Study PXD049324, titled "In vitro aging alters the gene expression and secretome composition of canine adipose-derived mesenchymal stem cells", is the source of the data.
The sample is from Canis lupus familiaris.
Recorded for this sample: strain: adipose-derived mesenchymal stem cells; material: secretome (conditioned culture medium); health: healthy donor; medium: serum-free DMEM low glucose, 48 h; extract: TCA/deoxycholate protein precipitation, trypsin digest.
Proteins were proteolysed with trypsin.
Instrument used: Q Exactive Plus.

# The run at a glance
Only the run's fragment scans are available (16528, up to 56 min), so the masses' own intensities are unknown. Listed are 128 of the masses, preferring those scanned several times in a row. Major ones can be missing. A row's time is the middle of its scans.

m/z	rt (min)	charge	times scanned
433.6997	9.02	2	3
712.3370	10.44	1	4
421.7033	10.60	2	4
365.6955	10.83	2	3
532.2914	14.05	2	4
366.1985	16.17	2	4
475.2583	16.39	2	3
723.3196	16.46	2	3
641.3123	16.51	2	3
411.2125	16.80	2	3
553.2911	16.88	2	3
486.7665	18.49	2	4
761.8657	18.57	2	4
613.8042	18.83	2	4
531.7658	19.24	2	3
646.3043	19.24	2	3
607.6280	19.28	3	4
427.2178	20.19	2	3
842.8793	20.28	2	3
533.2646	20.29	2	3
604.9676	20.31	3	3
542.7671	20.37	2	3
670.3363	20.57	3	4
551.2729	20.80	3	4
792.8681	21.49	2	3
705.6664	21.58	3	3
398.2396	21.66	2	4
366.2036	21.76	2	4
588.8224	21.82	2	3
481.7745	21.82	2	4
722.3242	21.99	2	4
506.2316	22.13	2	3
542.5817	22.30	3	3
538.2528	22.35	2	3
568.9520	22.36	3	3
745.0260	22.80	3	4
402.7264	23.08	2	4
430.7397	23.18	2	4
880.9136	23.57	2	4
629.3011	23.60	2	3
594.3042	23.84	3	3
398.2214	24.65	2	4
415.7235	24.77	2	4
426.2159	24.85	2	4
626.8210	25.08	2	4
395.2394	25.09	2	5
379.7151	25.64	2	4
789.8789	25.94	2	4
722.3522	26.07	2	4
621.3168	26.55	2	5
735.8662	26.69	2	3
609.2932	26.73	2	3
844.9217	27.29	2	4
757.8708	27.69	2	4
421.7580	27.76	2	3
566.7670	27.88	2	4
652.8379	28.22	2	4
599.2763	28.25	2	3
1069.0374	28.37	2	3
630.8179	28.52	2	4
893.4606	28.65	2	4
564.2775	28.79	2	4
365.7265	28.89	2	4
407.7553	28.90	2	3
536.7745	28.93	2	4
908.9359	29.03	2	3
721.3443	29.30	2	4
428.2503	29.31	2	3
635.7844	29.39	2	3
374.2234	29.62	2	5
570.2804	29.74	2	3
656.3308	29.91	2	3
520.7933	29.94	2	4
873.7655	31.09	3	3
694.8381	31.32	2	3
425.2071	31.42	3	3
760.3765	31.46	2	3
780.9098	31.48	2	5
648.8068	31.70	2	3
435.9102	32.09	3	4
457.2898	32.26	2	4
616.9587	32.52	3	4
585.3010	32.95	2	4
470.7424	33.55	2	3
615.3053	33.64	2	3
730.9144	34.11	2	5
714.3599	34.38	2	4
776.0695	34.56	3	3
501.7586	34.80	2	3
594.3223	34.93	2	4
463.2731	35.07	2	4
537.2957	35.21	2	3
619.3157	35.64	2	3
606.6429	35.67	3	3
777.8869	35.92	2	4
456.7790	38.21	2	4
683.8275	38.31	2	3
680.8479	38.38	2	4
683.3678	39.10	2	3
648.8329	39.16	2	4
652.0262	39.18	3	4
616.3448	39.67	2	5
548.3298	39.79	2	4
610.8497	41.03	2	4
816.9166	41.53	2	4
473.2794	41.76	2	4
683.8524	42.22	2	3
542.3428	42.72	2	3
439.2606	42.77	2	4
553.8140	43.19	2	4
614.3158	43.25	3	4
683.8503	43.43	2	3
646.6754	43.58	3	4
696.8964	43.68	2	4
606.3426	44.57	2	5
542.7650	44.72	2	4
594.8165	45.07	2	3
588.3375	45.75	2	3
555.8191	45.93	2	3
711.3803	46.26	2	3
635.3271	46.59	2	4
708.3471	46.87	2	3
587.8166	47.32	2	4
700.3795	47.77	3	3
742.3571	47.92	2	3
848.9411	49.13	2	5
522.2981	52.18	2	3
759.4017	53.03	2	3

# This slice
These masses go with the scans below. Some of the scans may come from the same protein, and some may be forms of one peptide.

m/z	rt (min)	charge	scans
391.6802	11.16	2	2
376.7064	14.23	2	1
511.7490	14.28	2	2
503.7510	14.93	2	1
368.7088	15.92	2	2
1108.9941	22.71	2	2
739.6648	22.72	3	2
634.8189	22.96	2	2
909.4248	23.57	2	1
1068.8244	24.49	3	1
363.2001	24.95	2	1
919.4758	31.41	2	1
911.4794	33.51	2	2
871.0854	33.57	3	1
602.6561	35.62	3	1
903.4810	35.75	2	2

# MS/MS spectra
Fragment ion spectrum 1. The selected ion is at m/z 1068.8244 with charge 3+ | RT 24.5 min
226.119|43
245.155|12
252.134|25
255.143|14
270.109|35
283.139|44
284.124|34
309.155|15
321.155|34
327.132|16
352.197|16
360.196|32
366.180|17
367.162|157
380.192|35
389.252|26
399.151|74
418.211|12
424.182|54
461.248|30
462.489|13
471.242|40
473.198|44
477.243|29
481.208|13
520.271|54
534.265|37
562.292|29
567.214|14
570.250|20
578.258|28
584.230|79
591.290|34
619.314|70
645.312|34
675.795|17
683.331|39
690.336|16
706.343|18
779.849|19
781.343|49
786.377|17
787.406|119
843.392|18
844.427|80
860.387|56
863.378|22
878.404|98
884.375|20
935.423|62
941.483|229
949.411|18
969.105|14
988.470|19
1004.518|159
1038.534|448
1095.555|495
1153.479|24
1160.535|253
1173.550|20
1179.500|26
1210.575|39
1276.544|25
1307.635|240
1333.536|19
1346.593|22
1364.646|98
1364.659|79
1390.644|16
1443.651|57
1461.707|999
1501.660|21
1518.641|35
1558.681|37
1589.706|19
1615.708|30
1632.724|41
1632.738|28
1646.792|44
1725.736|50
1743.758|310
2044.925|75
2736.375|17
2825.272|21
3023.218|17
Interpreted peaks: {"b3": 226.119, "int GPP": 252.134, "int PGD": 270.109, "b4": 283.139, "int PGE": 284.124, "int GPPG": 309.155, "int GPGD": 327.132, "a5": 352.197, "y3": 360.196, "int PGPD": 367.162, "b5": 380.192, "int DPGE": 399.151, "int PGPDG": 424.182, "y4": 461.248, "y10 2+": 471.242, "b6": 477.243, "b7": 534.265, "y5": 562.292, "int PGDKGD": 570.250, "int PGEDGQ": 584.230, "b8": 591.290, "y6": 619.314, "y14-H2O 2+": 645.312, "b18 2+": 779.849, "y17-H2O 2+": 786.377, "y8": 787.406, "y9": 844.427, "b11": 860.387, "b20-H2O 2+": 863.378, "y10": 941.483, "b22 2+": 949.411, "b12": 988.470, "y11": 1038.534, "y12": 1095.555, "b14": 1160.535, "y13": 1210.575, "y14": 1307.635, "y15": 1364.659, "b17": 1443.651, "y16": 1461.707, "b18": 1558.681, "b19": 1615.708, "y18": 1646.792, "b20-H2O": 1725.736, "b20": 1743.758, "y22": 2044.925, "y31": 2825.272}
Assignment: GPAGPPGGPGDKGDPGEDGQPGPDGPPGPAGTTGQR
P(correct): 99%
Protein: Collagen type V alpha 2 chain (COL5A2, A0A8C0N620)

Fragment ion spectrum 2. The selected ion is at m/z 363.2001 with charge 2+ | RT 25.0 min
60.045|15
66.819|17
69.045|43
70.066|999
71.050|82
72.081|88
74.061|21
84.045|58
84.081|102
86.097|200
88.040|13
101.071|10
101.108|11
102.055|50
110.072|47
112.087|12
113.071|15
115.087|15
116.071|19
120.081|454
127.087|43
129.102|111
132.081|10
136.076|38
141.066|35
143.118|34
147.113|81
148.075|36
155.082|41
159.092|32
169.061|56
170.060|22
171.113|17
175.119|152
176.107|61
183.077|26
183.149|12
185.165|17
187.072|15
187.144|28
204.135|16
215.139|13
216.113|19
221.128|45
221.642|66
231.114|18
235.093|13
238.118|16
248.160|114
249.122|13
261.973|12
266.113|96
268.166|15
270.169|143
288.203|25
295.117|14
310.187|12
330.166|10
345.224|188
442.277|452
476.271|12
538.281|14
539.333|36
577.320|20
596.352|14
Interpreted peaks: {"immonium P": 70.066, "immonium E-H2O": 84.045, "immonium L/I": 86.097, "a1": 102.055, "immonium R-NH3": 112.087, "int GP-CO": 127.087, "int GL-CO": 143.118, "int GP": 155.082, "b2-H2O": 169.061, "int GL": 171.113, "y1": 175.119, "b2": 187.072, "y4 2+": 221.642, "b3-H2O": 266.113, "int PGL": 268.166, "y5 2+": 270.169, "y2": 288.203, "y3": 345.224, "y4": 442.277, "y5": 539.333, "y6": 596.352}
Assignment: EGPPGLR
P(correct): 99%
Protein: Collagen type V alpha 2 chain (COL5A2, A0A8C0N620)

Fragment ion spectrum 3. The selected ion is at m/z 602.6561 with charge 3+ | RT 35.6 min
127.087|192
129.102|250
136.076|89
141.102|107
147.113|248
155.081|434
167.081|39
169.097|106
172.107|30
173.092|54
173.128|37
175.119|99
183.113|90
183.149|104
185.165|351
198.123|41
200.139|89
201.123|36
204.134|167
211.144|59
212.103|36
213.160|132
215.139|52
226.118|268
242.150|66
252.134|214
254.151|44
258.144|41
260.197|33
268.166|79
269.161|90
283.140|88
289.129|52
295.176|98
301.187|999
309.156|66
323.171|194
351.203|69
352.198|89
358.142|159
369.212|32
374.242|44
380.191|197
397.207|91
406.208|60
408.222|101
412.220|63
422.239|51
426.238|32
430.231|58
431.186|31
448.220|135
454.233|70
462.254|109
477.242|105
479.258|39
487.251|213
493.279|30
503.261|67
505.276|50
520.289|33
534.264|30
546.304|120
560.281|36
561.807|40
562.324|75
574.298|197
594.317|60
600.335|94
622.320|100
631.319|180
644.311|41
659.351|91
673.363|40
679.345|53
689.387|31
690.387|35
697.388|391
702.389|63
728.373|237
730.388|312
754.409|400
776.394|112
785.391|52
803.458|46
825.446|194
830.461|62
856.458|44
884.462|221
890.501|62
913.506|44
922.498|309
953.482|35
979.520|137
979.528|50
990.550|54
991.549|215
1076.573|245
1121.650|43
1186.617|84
Interpreted peaks: {"int GP-CO": 127.087, "a2": 129.102, "int AP-CO": 141.102, "y1": 147.113, "int GP": 155.081, "int AP": 169.097, "int PL-CO": 183.149, "y2": 204.134, "int PL": 211.144, "int PGA": 226.118, "int GPP": 252.134, "b3": 254.151, "int GPL": 268.166, "int GAPG": 283.140, "y3": 301.187, "int GPPG": 309.156, "int PPGA": 323.171, "b4": 351.203, "int PGAPG": 380.191, "int PLGE": 397.207, "int PGPPG": 406.208, "b5": 408.222, "y4-H2O": 412.220, "y4": 430.231, "int PGPPGA": 477.242, "y5": 487.251, "int PAGPLG": 493.279, "int PPGPPG": 503.261, "b6": 505.276, "y6": 600.335, "b8": 659.351, "y7": 697.388, "a9": 702.389, "b9": 730.388, "y8": 754.409, "y9": 825.446, "b11": 884.462, "y10": 922.498, "y11": 979.520, "y12": 1076.573, "y14-H2O": 1186.617}
Assignment: VGPPGPPGAPGPAGPLGEPGK
P(correct): 99%
Protein: Collagen type V alpha 2 chain (COL5A2, A0A8C0N620)

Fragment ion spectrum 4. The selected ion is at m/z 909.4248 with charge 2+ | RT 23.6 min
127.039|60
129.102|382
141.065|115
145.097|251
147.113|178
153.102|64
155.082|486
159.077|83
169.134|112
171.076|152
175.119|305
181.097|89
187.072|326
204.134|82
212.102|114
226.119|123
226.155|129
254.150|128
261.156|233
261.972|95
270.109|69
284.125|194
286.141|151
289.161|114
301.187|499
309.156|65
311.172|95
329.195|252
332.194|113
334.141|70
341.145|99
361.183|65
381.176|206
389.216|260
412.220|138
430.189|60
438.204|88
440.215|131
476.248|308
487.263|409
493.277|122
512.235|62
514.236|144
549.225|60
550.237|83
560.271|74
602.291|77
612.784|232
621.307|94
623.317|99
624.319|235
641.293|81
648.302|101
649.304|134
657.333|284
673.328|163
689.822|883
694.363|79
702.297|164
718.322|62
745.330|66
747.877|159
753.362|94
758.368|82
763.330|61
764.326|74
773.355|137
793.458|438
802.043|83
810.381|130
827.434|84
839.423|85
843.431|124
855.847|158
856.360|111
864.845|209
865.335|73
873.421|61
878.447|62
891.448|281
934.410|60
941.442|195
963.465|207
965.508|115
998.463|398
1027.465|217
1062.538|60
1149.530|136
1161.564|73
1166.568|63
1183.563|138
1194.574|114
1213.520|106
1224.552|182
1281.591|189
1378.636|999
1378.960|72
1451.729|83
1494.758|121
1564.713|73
Interpreted peaks: {"b2": 155.082, "y1": 175.119, "int GPA": 226.119, "a3": 226.155, "b3": 254.150, "int GEP": 284.125, "int VGE": 286.141, "b4": 311.172, "y3": 329.195, "int GEPG": 341.145, "int EPGP": 381.176, "a5": 412.220, "b5": 440.215, "y5": 487.263, "y6": 602.291, "y13 2+": 612.784, "y14 2+": 641.293, "b8-H2O": 673.328, "y15 2+": 689.822, "y16-H2O 2+": 745.330, "y8": 773.355, "y10": 941.442, "y11": 998.463, "y13": 1224.552, "y14": 1281.591, "y15": 1378.636, "y17": 1564.713}
Assignment: GPVGEPGPEGPAGNDGTPGR
P(correct): 99%
Protein: Collagen type V alpha 2 chain (COL5A2, A0A8C0N620)

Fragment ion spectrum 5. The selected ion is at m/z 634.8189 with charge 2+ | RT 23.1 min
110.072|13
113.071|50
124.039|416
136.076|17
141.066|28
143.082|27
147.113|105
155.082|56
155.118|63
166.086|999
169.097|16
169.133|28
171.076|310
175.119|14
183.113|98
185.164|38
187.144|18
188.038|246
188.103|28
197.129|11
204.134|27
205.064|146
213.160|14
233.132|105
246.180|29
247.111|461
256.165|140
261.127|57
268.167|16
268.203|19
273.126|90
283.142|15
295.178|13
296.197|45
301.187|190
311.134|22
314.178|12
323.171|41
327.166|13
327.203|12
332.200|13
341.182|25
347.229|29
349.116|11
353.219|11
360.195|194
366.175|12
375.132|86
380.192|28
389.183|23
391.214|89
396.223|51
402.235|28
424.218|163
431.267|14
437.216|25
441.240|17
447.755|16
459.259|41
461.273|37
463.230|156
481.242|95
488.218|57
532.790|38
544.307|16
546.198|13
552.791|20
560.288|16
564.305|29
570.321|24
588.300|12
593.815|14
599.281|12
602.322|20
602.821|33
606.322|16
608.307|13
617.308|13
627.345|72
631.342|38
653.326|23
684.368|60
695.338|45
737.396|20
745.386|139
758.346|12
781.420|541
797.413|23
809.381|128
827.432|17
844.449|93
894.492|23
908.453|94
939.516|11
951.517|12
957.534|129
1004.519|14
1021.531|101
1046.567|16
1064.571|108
Interpreted peaks: {"b2-CH4SO": 141.066, "y1": 147.113, "y2": 204.134, "b2": 205.064, "int GLP": 268.167, "int GPAG": 283.142, "y3": 301.187, "b4-CH4SO": 311.134, "y7 2+": 314.178, "int PGPA": 323.171, "int PAGT": 327.166, "b4": 375.132, "int PGPAG": 380.192, "y9 2+": 391.214, "y4": 402.235, "b5-CH4SO": 424.218, "y10 2+": 447.755, "y5": 459.259, "int PGPAGT": 481.242, "b5": 488.218, "y12 2+": 532.790, "p-CH4SO 2+": 602.821, "y7": 627.345, "y8": 684.368, "y9": 781.420, "y11": 951.517, "y12-H2O": 1046.567, "y12": 1064.571}
Assignment: GM(+15.99)P(+15.99)GLPGPAGTPGK
P(correct): 90%
Protein: Collagen type V alpha 2 chain (COL5A2, A0A8C0N620)

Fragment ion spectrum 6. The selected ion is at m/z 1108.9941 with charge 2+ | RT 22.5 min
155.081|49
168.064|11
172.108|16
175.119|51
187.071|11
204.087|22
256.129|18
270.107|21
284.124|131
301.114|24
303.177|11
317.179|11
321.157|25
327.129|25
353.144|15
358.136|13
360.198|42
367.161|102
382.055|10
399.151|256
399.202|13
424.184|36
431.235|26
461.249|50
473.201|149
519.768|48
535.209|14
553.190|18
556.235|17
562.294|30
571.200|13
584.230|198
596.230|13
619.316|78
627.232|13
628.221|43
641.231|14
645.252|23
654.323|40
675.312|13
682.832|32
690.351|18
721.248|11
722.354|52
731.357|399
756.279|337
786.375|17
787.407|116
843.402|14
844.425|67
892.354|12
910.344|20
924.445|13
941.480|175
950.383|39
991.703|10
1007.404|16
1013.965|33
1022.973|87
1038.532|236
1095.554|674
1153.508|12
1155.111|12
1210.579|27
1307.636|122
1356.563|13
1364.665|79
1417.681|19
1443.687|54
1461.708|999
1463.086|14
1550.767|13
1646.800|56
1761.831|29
Compared with scan 1, this peptide measures about 987.48 Da lighter. The peaks in common include scan 1's y10, y11, y12, y13, y14, y15, y16 and y18. Moved by the same mass: scan 1's b18 to 571.200 (b6 here), b19 to 628.221 (b7 here), b20 to 756.279 (b8 here).
Interpreted peaks: {"int PG": 155.081, "y1": 175.119, "int GE": 187.071, "b3": 270.107, "int PGE": 284.124, "int DGQ": 301.114, "y2": 303.177, "b4": 327.129, "y3": 360.198, "int PGPD": 367.161, "int DPGE": 399.151, "int PGPDG": 424.184, "y4": 461.249, "b6-H2O": 553.190, "y5": 562.294, "b6": 571.200, "int PGEDGQ": 584.230, "y6": 619.316, "b7": 628.221, "y14 2+": 654.323, "y15 2+": 682.832, "y7": 690.351, "y16-H2O 2+": 722.354, "y16 2+": 731.357, "b8": 756.279, "y17-H2O 2+": 786.375, "y8": 787.407, "y9": 844.425, "b10": 910.344, "y10-NH3": 924.445, "y10": 941.480, "b11": 1007.404, "y22-H2O 2+": 1013.965, "y22 2+": 1022.973, "y11": 1038.532, "y12": 1095.554, "y13": 1210.579, "y14": 1307.636, "y15": 1364.665, "y16-H2O": 1443.687, "y16": 1461.708, "y18": 1646.800, "y19": 1761.831}
Assignment: GDPGEDGQPGPDGPPGPAGTTGQR
P(correct): 99%
Protein: Collagen type V alpha 2 chain (COL5A2, A0A8C0N620)

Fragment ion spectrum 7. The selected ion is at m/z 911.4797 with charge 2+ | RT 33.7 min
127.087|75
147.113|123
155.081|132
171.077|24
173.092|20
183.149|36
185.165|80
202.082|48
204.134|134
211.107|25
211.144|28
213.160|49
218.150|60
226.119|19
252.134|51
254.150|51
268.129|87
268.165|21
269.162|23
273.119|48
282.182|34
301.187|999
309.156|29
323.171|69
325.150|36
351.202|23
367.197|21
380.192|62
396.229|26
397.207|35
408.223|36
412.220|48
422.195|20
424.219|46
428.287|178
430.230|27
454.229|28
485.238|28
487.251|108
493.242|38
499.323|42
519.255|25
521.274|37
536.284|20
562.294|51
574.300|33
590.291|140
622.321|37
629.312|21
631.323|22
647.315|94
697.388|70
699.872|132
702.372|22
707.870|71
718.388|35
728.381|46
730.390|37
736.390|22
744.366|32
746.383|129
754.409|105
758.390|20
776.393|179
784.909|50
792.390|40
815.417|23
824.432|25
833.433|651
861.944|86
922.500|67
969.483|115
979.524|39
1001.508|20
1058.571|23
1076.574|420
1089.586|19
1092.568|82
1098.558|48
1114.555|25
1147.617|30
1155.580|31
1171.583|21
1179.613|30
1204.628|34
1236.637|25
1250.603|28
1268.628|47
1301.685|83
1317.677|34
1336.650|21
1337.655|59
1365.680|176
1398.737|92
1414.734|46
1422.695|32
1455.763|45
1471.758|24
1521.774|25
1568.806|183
Relative to scan 3, the neutral mass is about 16.00 Da heavier. Recurring here: that scan's y3, y4, y5, y7, y8, y10, y11 and y12. Shifted by that mass: scan 3's b4 to 367.197, b5 to 424.219, b6 to 521.274, b9 to 746.383.
Interpreted peaks: {"int GP-CO": 127.087, "y1": 147.113, "int GP": 155.081, "int P(+15.99)G": 171.077, "int PL-CO": 183.149, "y2": 204.134, "int PP(+15.99)": 211.107, "int PL": 211.144, "int PGA": 226.119, "int GPP": 252.134, "b3": 254.150, "int GPP(+15.99)": 268.129, "int GPL": 268.165, "y3": 301.187, "int GPPG": 309.156, "int PPGA": 323.171, "int GPP(+15.99)G": 325.150, "b4": 367.197, "int PGAPG": 380.192, "int PLGE": 397.207, "y4-H2O": 412.220, "b5": 424.219, "y4": 430.230, "y5": 487.251, "int P(+15.99)GPPGA": 493.242, "int PP(+15.99)GPPG": 519.255, "b6": 521.274, "y7": 697.388, "y16 2+": 699.872, "a9": 718.388, "y17 2+": 728.381, "b9": 746.383, "y8": 754.409, "y18-NH3 2+": 776.393, "y18 2+": 784.909, "y19-H2O 2+": 824.432, "y19 2+": 833.433, "y20 2+": 861.944, "y10": 922.500, "y11": 979.524, "y12-H2O": 1058.571, "y12": 1076.574, "y13": 1147.617, "y14": 1204.628, "y15": 1301.685, "y16": 1398.737, "y17": 1455.763, "b18": 1521.774, "y18": 1568.806}
Assignment: VGPP(+15.99)GPPGAPGPAGPLGEPGK
P(correct): 75%
Protein: Collagen type V alpha 2 chain (COL5A2, A0A8C0N620), if the peptide is right

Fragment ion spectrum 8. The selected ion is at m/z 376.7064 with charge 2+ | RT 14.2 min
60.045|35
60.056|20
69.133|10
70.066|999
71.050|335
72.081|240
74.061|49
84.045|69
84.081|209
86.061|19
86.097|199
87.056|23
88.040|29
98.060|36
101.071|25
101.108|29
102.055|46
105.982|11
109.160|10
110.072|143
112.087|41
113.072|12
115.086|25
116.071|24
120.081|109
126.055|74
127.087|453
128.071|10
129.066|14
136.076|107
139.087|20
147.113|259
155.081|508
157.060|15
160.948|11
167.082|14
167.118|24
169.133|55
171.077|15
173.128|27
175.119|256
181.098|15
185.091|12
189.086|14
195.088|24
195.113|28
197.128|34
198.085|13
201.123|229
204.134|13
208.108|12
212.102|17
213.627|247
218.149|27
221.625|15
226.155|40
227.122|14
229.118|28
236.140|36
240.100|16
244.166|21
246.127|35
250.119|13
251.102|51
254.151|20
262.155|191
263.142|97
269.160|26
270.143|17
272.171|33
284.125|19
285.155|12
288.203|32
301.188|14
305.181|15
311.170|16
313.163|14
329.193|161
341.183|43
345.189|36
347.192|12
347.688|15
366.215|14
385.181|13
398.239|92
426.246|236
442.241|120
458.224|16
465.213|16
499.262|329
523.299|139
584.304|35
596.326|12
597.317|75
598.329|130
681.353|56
Interpreted peaks: {"immonium P": 70.066, "immonium V": 72.081, "immonium R-NH3": 112.087, "a2": 127.087, "b2": 155.081, "int PV-CO": 169.133, "int P(+15.99)G": 171.077, "y1": 175.119, "int PV": 197.128, "y4 2+": 221.625, "a3": 226.155, "b3-H2O": 236.140, "b3": 254.151, "b4": 311.170, "y3": 345.189, "y4": 442.241, "y5": 499.262, "y6": 598.329}
Assignment: GPVGPP(+15.99)GR
P(correct): 40%
Not ruled out: GPVGP(+15.99)PGR [5%]
The peaks do not settle the modification site.
Protein: Collagen type V alpha 2 chain (COL5A2, A0A8C0N620), if the peptide is right

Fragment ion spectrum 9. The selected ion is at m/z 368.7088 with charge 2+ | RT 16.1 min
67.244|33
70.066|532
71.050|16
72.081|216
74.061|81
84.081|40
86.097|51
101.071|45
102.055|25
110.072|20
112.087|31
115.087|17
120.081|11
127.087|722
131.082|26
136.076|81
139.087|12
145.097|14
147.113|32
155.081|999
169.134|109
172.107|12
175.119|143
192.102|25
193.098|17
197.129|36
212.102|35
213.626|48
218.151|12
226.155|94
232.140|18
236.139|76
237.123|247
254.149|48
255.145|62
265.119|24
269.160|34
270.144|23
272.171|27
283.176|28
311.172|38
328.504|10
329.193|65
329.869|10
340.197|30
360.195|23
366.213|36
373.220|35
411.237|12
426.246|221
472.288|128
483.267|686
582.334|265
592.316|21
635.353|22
Interpreted peaks: {"immonium P": 70.066, "immonium V": 72.081, "immonium R-NH3": 112.087, "a2": 127.087, "b2": 155.081, "int PV-CO": 169.134, "y1": 175.119, "int PV": 197.129, "y4 2+": 213.626, "a3": 226.155, "y2": 232.140, "b3-H2O": 236.139, "b3": 254.149, "a4": 283.176, "b4": 311.172, "y3": 329.193, "y7 2+": 340.197, "p-NH3 2+": 360.195, "y4": 426.246, "y5": 483.267, "y6": 582.334}
Assignment: GPVGPPGR
P(correct): 99%
Protein: Collagen type V alpha 2 chain (COL5A2, A0A8C0N620)

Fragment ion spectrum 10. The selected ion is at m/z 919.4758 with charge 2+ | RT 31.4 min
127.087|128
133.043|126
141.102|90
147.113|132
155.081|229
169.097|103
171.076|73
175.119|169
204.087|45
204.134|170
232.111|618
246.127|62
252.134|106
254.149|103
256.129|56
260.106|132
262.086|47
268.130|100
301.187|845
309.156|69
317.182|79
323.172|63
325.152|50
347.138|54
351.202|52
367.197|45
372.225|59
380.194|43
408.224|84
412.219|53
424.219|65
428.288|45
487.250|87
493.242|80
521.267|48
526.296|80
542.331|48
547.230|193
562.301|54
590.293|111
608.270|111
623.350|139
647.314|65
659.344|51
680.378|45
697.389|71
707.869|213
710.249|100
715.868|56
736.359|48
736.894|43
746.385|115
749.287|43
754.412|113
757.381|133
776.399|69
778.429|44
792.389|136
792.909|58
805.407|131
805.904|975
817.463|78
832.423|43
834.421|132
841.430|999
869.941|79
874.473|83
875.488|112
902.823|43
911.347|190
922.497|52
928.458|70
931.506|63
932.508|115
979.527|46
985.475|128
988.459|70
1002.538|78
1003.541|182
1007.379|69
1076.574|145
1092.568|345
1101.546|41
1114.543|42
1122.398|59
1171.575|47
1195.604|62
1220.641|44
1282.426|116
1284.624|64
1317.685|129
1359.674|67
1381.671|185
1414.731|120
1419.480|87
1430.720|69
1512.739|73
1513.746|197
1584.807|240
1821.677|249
Against scan 3, the neutral mass is about 31.99 Da heavier. The peaks in common include scan 3's y1, y2, y3, y5, y7, y8, y10 and y11.
Interpreted peaks: {"y1": 147.113, "y2": 204.134, "int GPP": 252.134, "b3": 254.149, "int GPP(+15.99)": 268.130, "y3": 301.187, "int GPPG": 309.156, "int PPGA": 323.172, "int GPP(+15.99)G": 325.152, "b4": 367.197, "y4-H2O": 412.219, "b5": 424.219, "y5": 487.250, "int P(+15.99)GPPGA": 493.242, "b6": 521.267, "y15 2+": 659.344, "y7": 697.389, "y16 2+": 707.869, "b9": 746.385, "y8": 754.412, "y18 2+": 792.909, "y19-H2O 2+": 832.423, "y19 2+": 841.430, "y20 2+": 869.941, "y10": 922.497, "y11": 979.527, "y12": 1092.568, "y15": 1317.685, "y16": 1414.731, "y18": 1584.807}
Assignment: VGPP(+15.99)GPPGAP(+15.99)GPAGPLGEPGK
P(correct): 70%
Protein: Collagen type V alpha 2 chain (COL5A2, A0A8C0N620), if the peptide is right

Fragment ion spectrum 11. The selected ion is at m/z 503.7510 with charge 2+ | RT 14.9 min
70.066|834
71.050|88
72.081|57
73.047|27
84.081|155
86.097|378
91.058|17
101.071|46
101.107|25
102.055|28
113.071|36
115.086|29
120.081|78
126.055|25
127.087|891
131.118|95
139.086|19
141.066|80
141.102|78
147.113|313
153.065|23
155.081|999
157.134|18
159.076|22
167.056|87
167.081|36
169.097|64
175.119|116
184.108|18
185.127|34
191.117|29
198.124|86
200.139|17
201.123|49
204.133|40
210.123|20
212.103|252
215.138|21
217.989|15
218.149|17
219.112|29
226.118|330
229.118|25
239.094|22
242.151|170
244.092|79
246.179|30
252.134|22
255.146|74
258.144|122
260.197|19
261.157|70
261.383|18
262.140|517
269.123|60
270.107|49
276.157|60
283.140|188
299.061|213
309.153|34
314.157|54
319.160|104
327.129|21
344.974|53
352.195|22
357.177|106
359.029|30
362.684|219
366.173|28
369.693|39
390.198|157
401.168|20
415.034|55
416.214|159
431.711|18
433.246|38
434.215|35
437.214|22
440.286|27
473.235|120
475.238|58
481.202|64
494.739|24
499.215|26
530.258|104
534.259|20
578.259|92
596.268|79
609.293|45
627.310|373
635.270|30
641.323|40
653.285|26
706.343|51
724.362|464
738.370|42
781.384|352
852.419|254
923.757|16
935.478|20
Compared with scan 1, this peptide measures about 2197.96 Da lighter. Shared peaks include that scan's b3 and b4. Shifted by that mass: scan 1's y31 to 627.310 (y7 here).
Interpreted peaks: {"immonium P": 70.066, "immonium K-NH3": 84.081, "immonium K": 101.107, "a2": 127.087, "int PA-CO": 141.102, "y1": 147.113, "b2": 155.081, "int PA": 169.097, "a3": 198.124, "int PGG": 212.103, "b3": 226.118, "int GPP": 252.134, "a4": 255.146, "y2": 262.140, "int GGPG": 269.123, "int PGD": 270.107, "b4": 283.140, "int GPPG": 309.153, "y7 2+": 314.157, "y3": 319.160, "int GPGD": 327.129, "y8 2+": 362.684, "y4": 416.214, "y5": 473.235, "y11 2+": 475.238, "int PGGPGD": 481.202, "y6": 530.258, "y7-H2O": 609.293, "y7": 627.310, "y8": 724.362, "y9": 781.384, "y10": 852.419}
Assignment: GPAGPPGGPGDK
P(correct): 99%
Protein: Collagen type V alpha 2 chain (COL5A2, A0A8C0N620)

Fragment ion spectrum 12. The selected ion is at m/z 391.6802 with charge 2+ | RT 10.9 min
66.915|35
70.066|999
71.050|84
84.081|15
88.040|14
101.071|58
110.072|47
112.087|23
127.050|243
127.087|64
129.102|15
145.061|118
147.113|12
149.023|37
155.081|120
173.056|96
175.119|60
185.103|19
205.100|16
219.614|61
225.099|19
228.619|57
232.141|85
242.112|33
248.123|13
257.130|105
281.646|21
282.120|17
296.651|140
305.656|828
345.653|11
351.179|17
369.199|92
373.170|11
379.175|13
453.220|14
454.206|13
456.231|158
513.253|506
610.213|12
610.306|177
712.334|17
Interpreted peaks: {"immonium P": 70.066, "immonium D": 88.040, "immonium H": 110.072, "immonium R-NH3": 112.087, "int PG-CO": 127.087, "a2": 145.061, "int PG": 155.081, "b2": 173.056, "y1": 175.119, "y4-H2O 2+": 219.614, "int SH": 225.099, "y4 2+": 228.619, "y2": 232.141, "a3": 242.112, "y5-H2O 2+": 248.123, "y5 2+": 257.130, "int GSH": 282.120, "y6-H2O 2+": 296.651, "y6 2+": 305.656, "y3": 369.199, "int PGSH": 379.175, "y4": 456.231, "y5": 513.253, "y6": 610.306}
Assignment: GDPGSHGR
P(correct): 99%
Protein: Collagen type V alpha 2 chain (COL5A2, A0A8C0N620)

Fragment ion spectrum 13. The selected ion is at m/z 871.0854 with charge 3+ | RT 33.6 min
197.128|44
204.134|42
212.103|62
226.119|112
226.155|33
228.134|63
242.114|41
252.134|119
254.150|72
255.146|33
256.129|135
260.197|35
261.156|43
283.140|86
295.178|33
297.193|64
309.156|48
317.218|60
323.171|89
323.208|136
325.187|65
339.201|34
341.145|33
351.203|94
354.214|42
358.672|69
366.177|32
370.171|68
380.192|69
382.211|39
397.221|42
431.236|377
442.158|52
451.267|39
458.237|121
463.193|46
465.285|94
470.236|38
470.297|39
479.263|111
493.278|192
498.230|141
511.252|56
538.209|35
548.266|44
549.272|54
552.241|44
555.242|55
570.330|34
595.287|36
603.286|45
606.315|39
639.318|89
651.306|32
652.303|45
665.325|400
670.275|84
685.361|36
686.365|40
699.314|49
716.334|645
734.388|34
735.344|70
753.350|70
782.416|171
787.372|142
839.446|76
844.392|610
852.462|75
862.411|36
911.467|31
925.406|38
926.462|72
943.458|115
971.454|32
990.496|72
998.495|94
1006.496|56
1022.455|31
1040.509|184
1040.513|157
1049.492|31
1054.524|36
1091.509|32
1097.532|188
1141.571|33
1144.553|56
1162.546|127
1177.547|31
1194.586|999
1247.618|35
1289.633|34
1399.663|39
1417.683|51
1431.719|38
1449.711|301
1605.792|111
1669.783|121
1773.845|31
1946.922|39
Interpreted peaks: {"int PV": 197.128, "int GPA": 226.119, "int VGA": 228.134, "a3": 242.114, "int PGP": 252.134, "int GPV": 254.150, "int PGT": 256.129, "int GPAG": 283.140, "int PGPA": 323.171, "int GLPG": 325.187, "int PAGL": 339.201, "int PGPV": 351.203, "y7 2+": 358.672, "int PGSQ": 370.171, "int PGPAG": 380.192, "y4": 431.236, "int PGPVGA": 479.263, "int PGPAGL": 493.278, "int PGSQGA": 498.230, "y12 2+": 549.272, "b7": 552.241, "y6": 603.286, "y14-H2O 2+": 639.318, "b8": 665.325, "y7-NH3": 699.314, "y7": 716.334, "y8": 787.372, "y9": 844.392, "y10": 943.458, "y11": 1040.513, "b13": 1091.509, "y12": 1097.532, "b14": 1162.546, "y13": 1194.586, "b17-H2O": 1399.663, "b17": 1417.683, "y16": 1449.711, "y22": 1946.922}
Assignment: GDPGPAGLPGSQGAPGTPGPVGAP(+15.99)GDAGQR
P(correct): 40%
Protein: Collagen type V alpha 2 chain (COL5A2, A0A8C0N620), if the peptide is right

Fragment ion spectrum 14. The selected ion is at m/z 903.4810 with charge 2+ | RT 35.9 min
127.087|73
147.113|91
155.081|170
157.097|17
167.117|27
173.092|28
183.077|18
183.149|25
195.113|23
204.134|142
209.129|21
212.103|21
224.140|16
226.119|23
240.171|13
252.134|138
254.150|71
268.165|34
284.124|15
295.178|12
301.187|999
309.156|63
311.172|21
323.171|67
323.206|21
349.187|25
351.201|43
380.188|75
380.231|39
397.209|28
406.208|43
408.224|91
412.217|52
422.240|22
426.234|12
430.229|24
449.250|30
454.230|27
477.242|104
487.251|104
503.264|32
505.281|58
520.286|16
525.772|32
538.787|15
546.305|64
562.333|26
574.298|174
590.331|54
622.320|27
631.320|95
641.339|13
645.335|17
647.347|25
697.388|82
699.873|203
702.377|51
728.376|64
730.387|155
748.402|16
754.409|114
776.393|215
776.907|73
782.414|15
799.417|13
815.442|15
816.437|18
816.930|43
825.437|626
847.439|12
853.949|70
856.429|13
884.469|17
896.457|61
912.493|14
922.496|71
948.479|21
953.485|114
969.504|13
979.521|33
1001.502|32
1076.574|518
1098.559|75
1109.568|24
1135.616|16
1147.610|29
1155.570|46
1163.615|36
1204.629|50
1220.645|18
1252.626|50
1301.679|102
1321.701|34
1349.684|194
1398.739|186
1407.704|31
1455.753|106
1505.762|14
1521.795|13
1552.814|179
Same neutral mass as scan 3, in a different charge state and at about the same time. The peaks in common include that scan's y4, y5, y7, y8, y9, y10, y11 and y12.
Interpreted peaks: {"int GP-CO": 127.087, "y1": 147.113, "int GP": 155.081, "b2": 157.097, "int PP-CO": 167.117, "int PP": 195.113, "y2": 204.134, "int PGA": 226.119, "int GPP": 252.134, "b3": 254.150, "int GPL": 268.165, "int GEP": 284.124, "y3": 301.187, "int GPPG": 309.156, "int PPGA": 323.171, "a4": 323.206, "int PPGP": 349.187, "b4": 351.201, "a5": 380.231, "int PLGE": 397.209, "int PGPPG": 406.208, "b5": 408.224, "y4-H2O": 412.217, "y4": 430.229, "int PGPPGA": 477.242, "y5": 487.251, "int PPGPPG": 503.264, "b6": 505.281, "y12 2+": 538.787, "b8-H2O": 641.339, "y7": 697.388, "y16 2+": 699.873, "y17 2+": 728.376, "b9": 730.387, "y8": 754.409, "y18 2+": 776.907, "y19-H2O 2+": 816.437, "y19-NH3 2+": 816.930, "y9": 825.437, "y20 2+": 853.949, "b11": 884.469, "y10": 922.496, "y11": 979.521, "y12": 1076.574, "b14": 1109.568, "y13": 1147.610, "y14": 1204.629, "y15": 1301.679, "y16": 1398.739, "y17": 1455.753, "b18": 1505.762, "y18": 1552.814}
Assignment: VGPPGPPGAPGPAGPLGEPGK
P(correct): 99%
Protein: Collagen type V alpha 2 chain (COL5A2, A0A8C0N620)

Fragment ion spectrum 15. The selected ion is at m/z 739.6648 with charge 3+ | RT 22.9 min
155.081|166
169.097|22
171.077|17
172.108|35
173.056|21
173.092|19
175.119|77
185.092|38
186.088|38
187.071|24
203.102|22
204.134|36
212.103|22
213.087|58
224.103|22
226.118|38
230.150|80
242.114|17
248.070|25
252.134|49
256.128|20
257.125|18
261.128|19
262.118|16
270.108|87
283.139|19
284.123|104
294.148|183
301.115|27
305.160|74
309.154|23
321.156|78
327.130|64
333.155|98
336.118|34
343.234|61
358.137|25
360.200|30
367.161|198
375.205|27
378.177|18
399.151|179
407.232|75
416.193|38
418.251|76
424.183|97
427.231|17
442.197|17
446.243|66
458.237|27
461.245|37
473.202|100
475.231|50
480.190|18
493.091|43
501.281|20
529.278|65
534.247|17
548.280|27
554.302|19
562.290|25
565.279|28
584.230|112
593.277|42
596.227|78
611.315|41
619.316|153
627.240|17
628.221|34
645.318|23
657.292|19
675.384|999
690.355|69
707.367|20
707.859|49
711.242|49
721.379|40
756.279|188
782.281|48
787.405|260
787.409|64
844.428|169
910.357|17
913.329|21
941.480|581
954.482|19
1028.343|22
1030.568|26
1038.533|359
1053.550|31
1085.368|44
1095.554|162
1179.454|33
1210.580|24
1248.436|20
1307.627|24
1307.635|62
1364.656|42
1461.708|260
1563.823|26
The same neutral mass as scan 6, at another charge and at about the same time. Recurring here: scan 6's y9, y10, y11, y12, y13, y14, y15 and y16.
Interpreted peaks: {"b2": 173.056, "y1": 175.119, "int GPA": 226.118, "a3": 242.114, "int PGP": 252.134, "b3": 270.108, "int GQP": 283.139, "int PGE": 284.123, "int DGQ": 301.115, "int GPPG": 309.154, "b4": 327.130, "y3": 360.200, "int PGPD": 367.161, "int DPGE": 399.151, "int PGPDG": 424.183, "y4": 461.245, "y12 2+": 548.280, "y5": 562.290, "int PGEDGQ": 584.230, "y6": 619.316, "b7": 628.221, "y14-H2O 2+": 645.318, "y7": 690.355, "b8": 756.279, "y8": 787.405, "y9": 844.428, "b10": 910.357, "y10": 941.480, "y11": 1038.533, "y12": 1095.554, "b13": 1179.454, "y13": 1210.580, "y14": 1307.635, "y15": 1364.656, "y16": 1461.708}
Assignment: GDPGEDGQPGPDGPPGPAGTTGQR
P(correct): 99%
Protein: Collagen type V alpha 2 chain (COL5A2, A0A8C0N620)

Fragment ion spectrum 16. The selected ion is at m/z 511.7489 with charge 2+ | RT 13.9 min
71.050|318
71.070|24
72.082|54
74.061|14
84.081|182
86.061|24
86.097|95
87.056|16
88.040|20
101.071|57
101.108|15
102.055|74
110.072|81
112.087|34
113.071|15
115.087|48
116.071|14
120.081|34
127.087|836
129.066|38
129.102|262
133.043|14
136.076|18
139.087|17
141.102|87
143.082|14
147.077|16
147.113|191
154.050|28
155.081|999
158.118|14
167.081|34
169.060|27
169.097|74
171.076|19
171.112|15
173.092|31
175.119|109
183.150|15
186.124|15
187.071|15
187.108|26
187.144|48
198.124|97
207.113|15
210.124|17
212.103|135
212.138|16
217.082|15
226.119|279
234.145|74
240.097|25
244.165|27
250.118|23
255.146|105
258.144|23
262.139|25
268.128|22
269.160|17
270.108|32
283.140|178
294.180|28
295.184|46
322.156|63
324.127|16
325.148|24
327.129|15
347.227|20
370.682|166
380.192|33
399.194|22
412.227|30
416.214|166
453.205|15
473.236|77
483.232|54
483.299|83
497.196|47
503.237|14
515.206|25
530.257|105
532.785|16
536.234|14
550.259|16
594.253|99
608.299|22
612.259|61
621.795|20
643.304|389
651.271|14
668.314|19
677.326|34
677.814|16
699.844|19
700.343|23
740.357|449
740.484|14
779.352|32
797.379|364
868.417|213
Relative to scan 11, the neutral mass is about 16.00 Da heavier. The peaks in common include that scan's b2, b3, b4, y1, y2, y4, y5 and y6. Shifted by that mass, divided by the ion's charge: that scan's y7 to 643.304, y7 2+ to 322.156, y8 to 740.357, y8 2+ to 370.682, y9 to 797.379.
Interpreted peaks: {"immonium K-NH3": 84.081, "immonium D": 88.040, "int AG-CO": 101.071, "immonium K": 101.108, "a2": 127.087, "int AG": 129.066, "y1-H2O": 129.102, "int PA-CO": 141.102, "int P(+15.99)G-CO": 143.082, "y1": 147.113, "b2": 155.081, "int PA": 169.097, "int P(+15.99)G": 171.076, "a3": 198.124, "int GGP": 212.103, "b3": 226.119, "a4": 255.146, "y2": 262.139, "int GPP(+15.99)": 268.128, "int PGD": 270.108, "b4": 283.140, "y7 2+": 322.156, "int GPGD": 327.129, "y8 2+": 370.682, "b5": 380.192, "y9 2+": 399.194, "y4": 416.214, "y5": 473.236, "int P(+15.99)GGPGD": 497.196, "p-NH3 2+": 503.237, "y6": 530.257, "b7": 550.259, "y7": 643.304, "y8": 740.357, "y9": 797.379, "y10": 868.417}
Assignment: GPAGPP(+15.99)GGPGDK
P(correct): 90%
Protein: Collagen type V alpha 2 chain (COL5A2, A0A8C0N620)

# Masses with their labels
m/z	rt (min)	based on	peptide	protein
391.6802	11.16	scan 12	GDPGSHGR	COL5A2
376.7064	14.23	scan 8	GPVGPP(+15.99)GR (only a guess)	COL5A2, if the peptide is right
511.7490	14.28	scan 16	GPAGPP(+15.99)GGPGDK	COL5A2
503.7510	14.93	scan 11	GPAGPPGGPGDK	COL5A2
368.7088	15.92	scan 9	GPVGPPGR	COL5A2
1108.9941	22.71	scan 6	GDPGEDGQPGPDGPPGPAGTTGQR	COL5A2
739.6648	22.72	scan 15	GDPGEDGQPGPDGPPGPAGTTGQR	COL5A2
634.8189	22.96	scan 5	GM(+15.99)P(+15.99)GLPGPAGTPGK	COL5A2
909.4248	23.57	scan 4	GPVGEPGPEGPAGNDGTPGR	COL5A2
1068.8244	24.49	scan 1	GPAGPPGGPGDKGDPGEDGQPGPDGPPGPAGTTGQR	COL5A2
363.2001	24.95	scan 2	EGPPGLR	COL5A2
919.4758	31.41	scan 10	VGPP(+15.99)GPPGAP(+15.99)GPAGPLGEPGK (uncertain)	COL5A2, if the peptide is right
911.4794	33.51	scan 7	VGPP(+15.99)GPPGAPGPAGPLGEPGK (uncertain)	COL5A2, if the peptide is right
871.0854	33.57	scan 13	GDPGPAGLPGSQGAPGTPGPVGAP(+15.99)GDAGQR (only a guess)	COL5A2, if the peptide is right
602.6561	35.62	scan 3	VGPPGPPGAPGPAGPLGEPGK	COL5A2
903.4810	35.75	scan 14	VGPPGPPGAPGPAGPLGEPGK	COL5A2

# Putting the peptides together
- Scans 1, 2, 3, 4, 5, 6, 9, 11, 12, 14, 15 and 16: 9 peptides of Collagen type V alpha 2 chain (COL5A2, A0A8C0N620). These scans cover residues 917-952, 957-992, 1005-1018, 1041-1060 and 1107-1114 of its 1499 residues. Scans 7, 8, 10 and 13 may belong here too.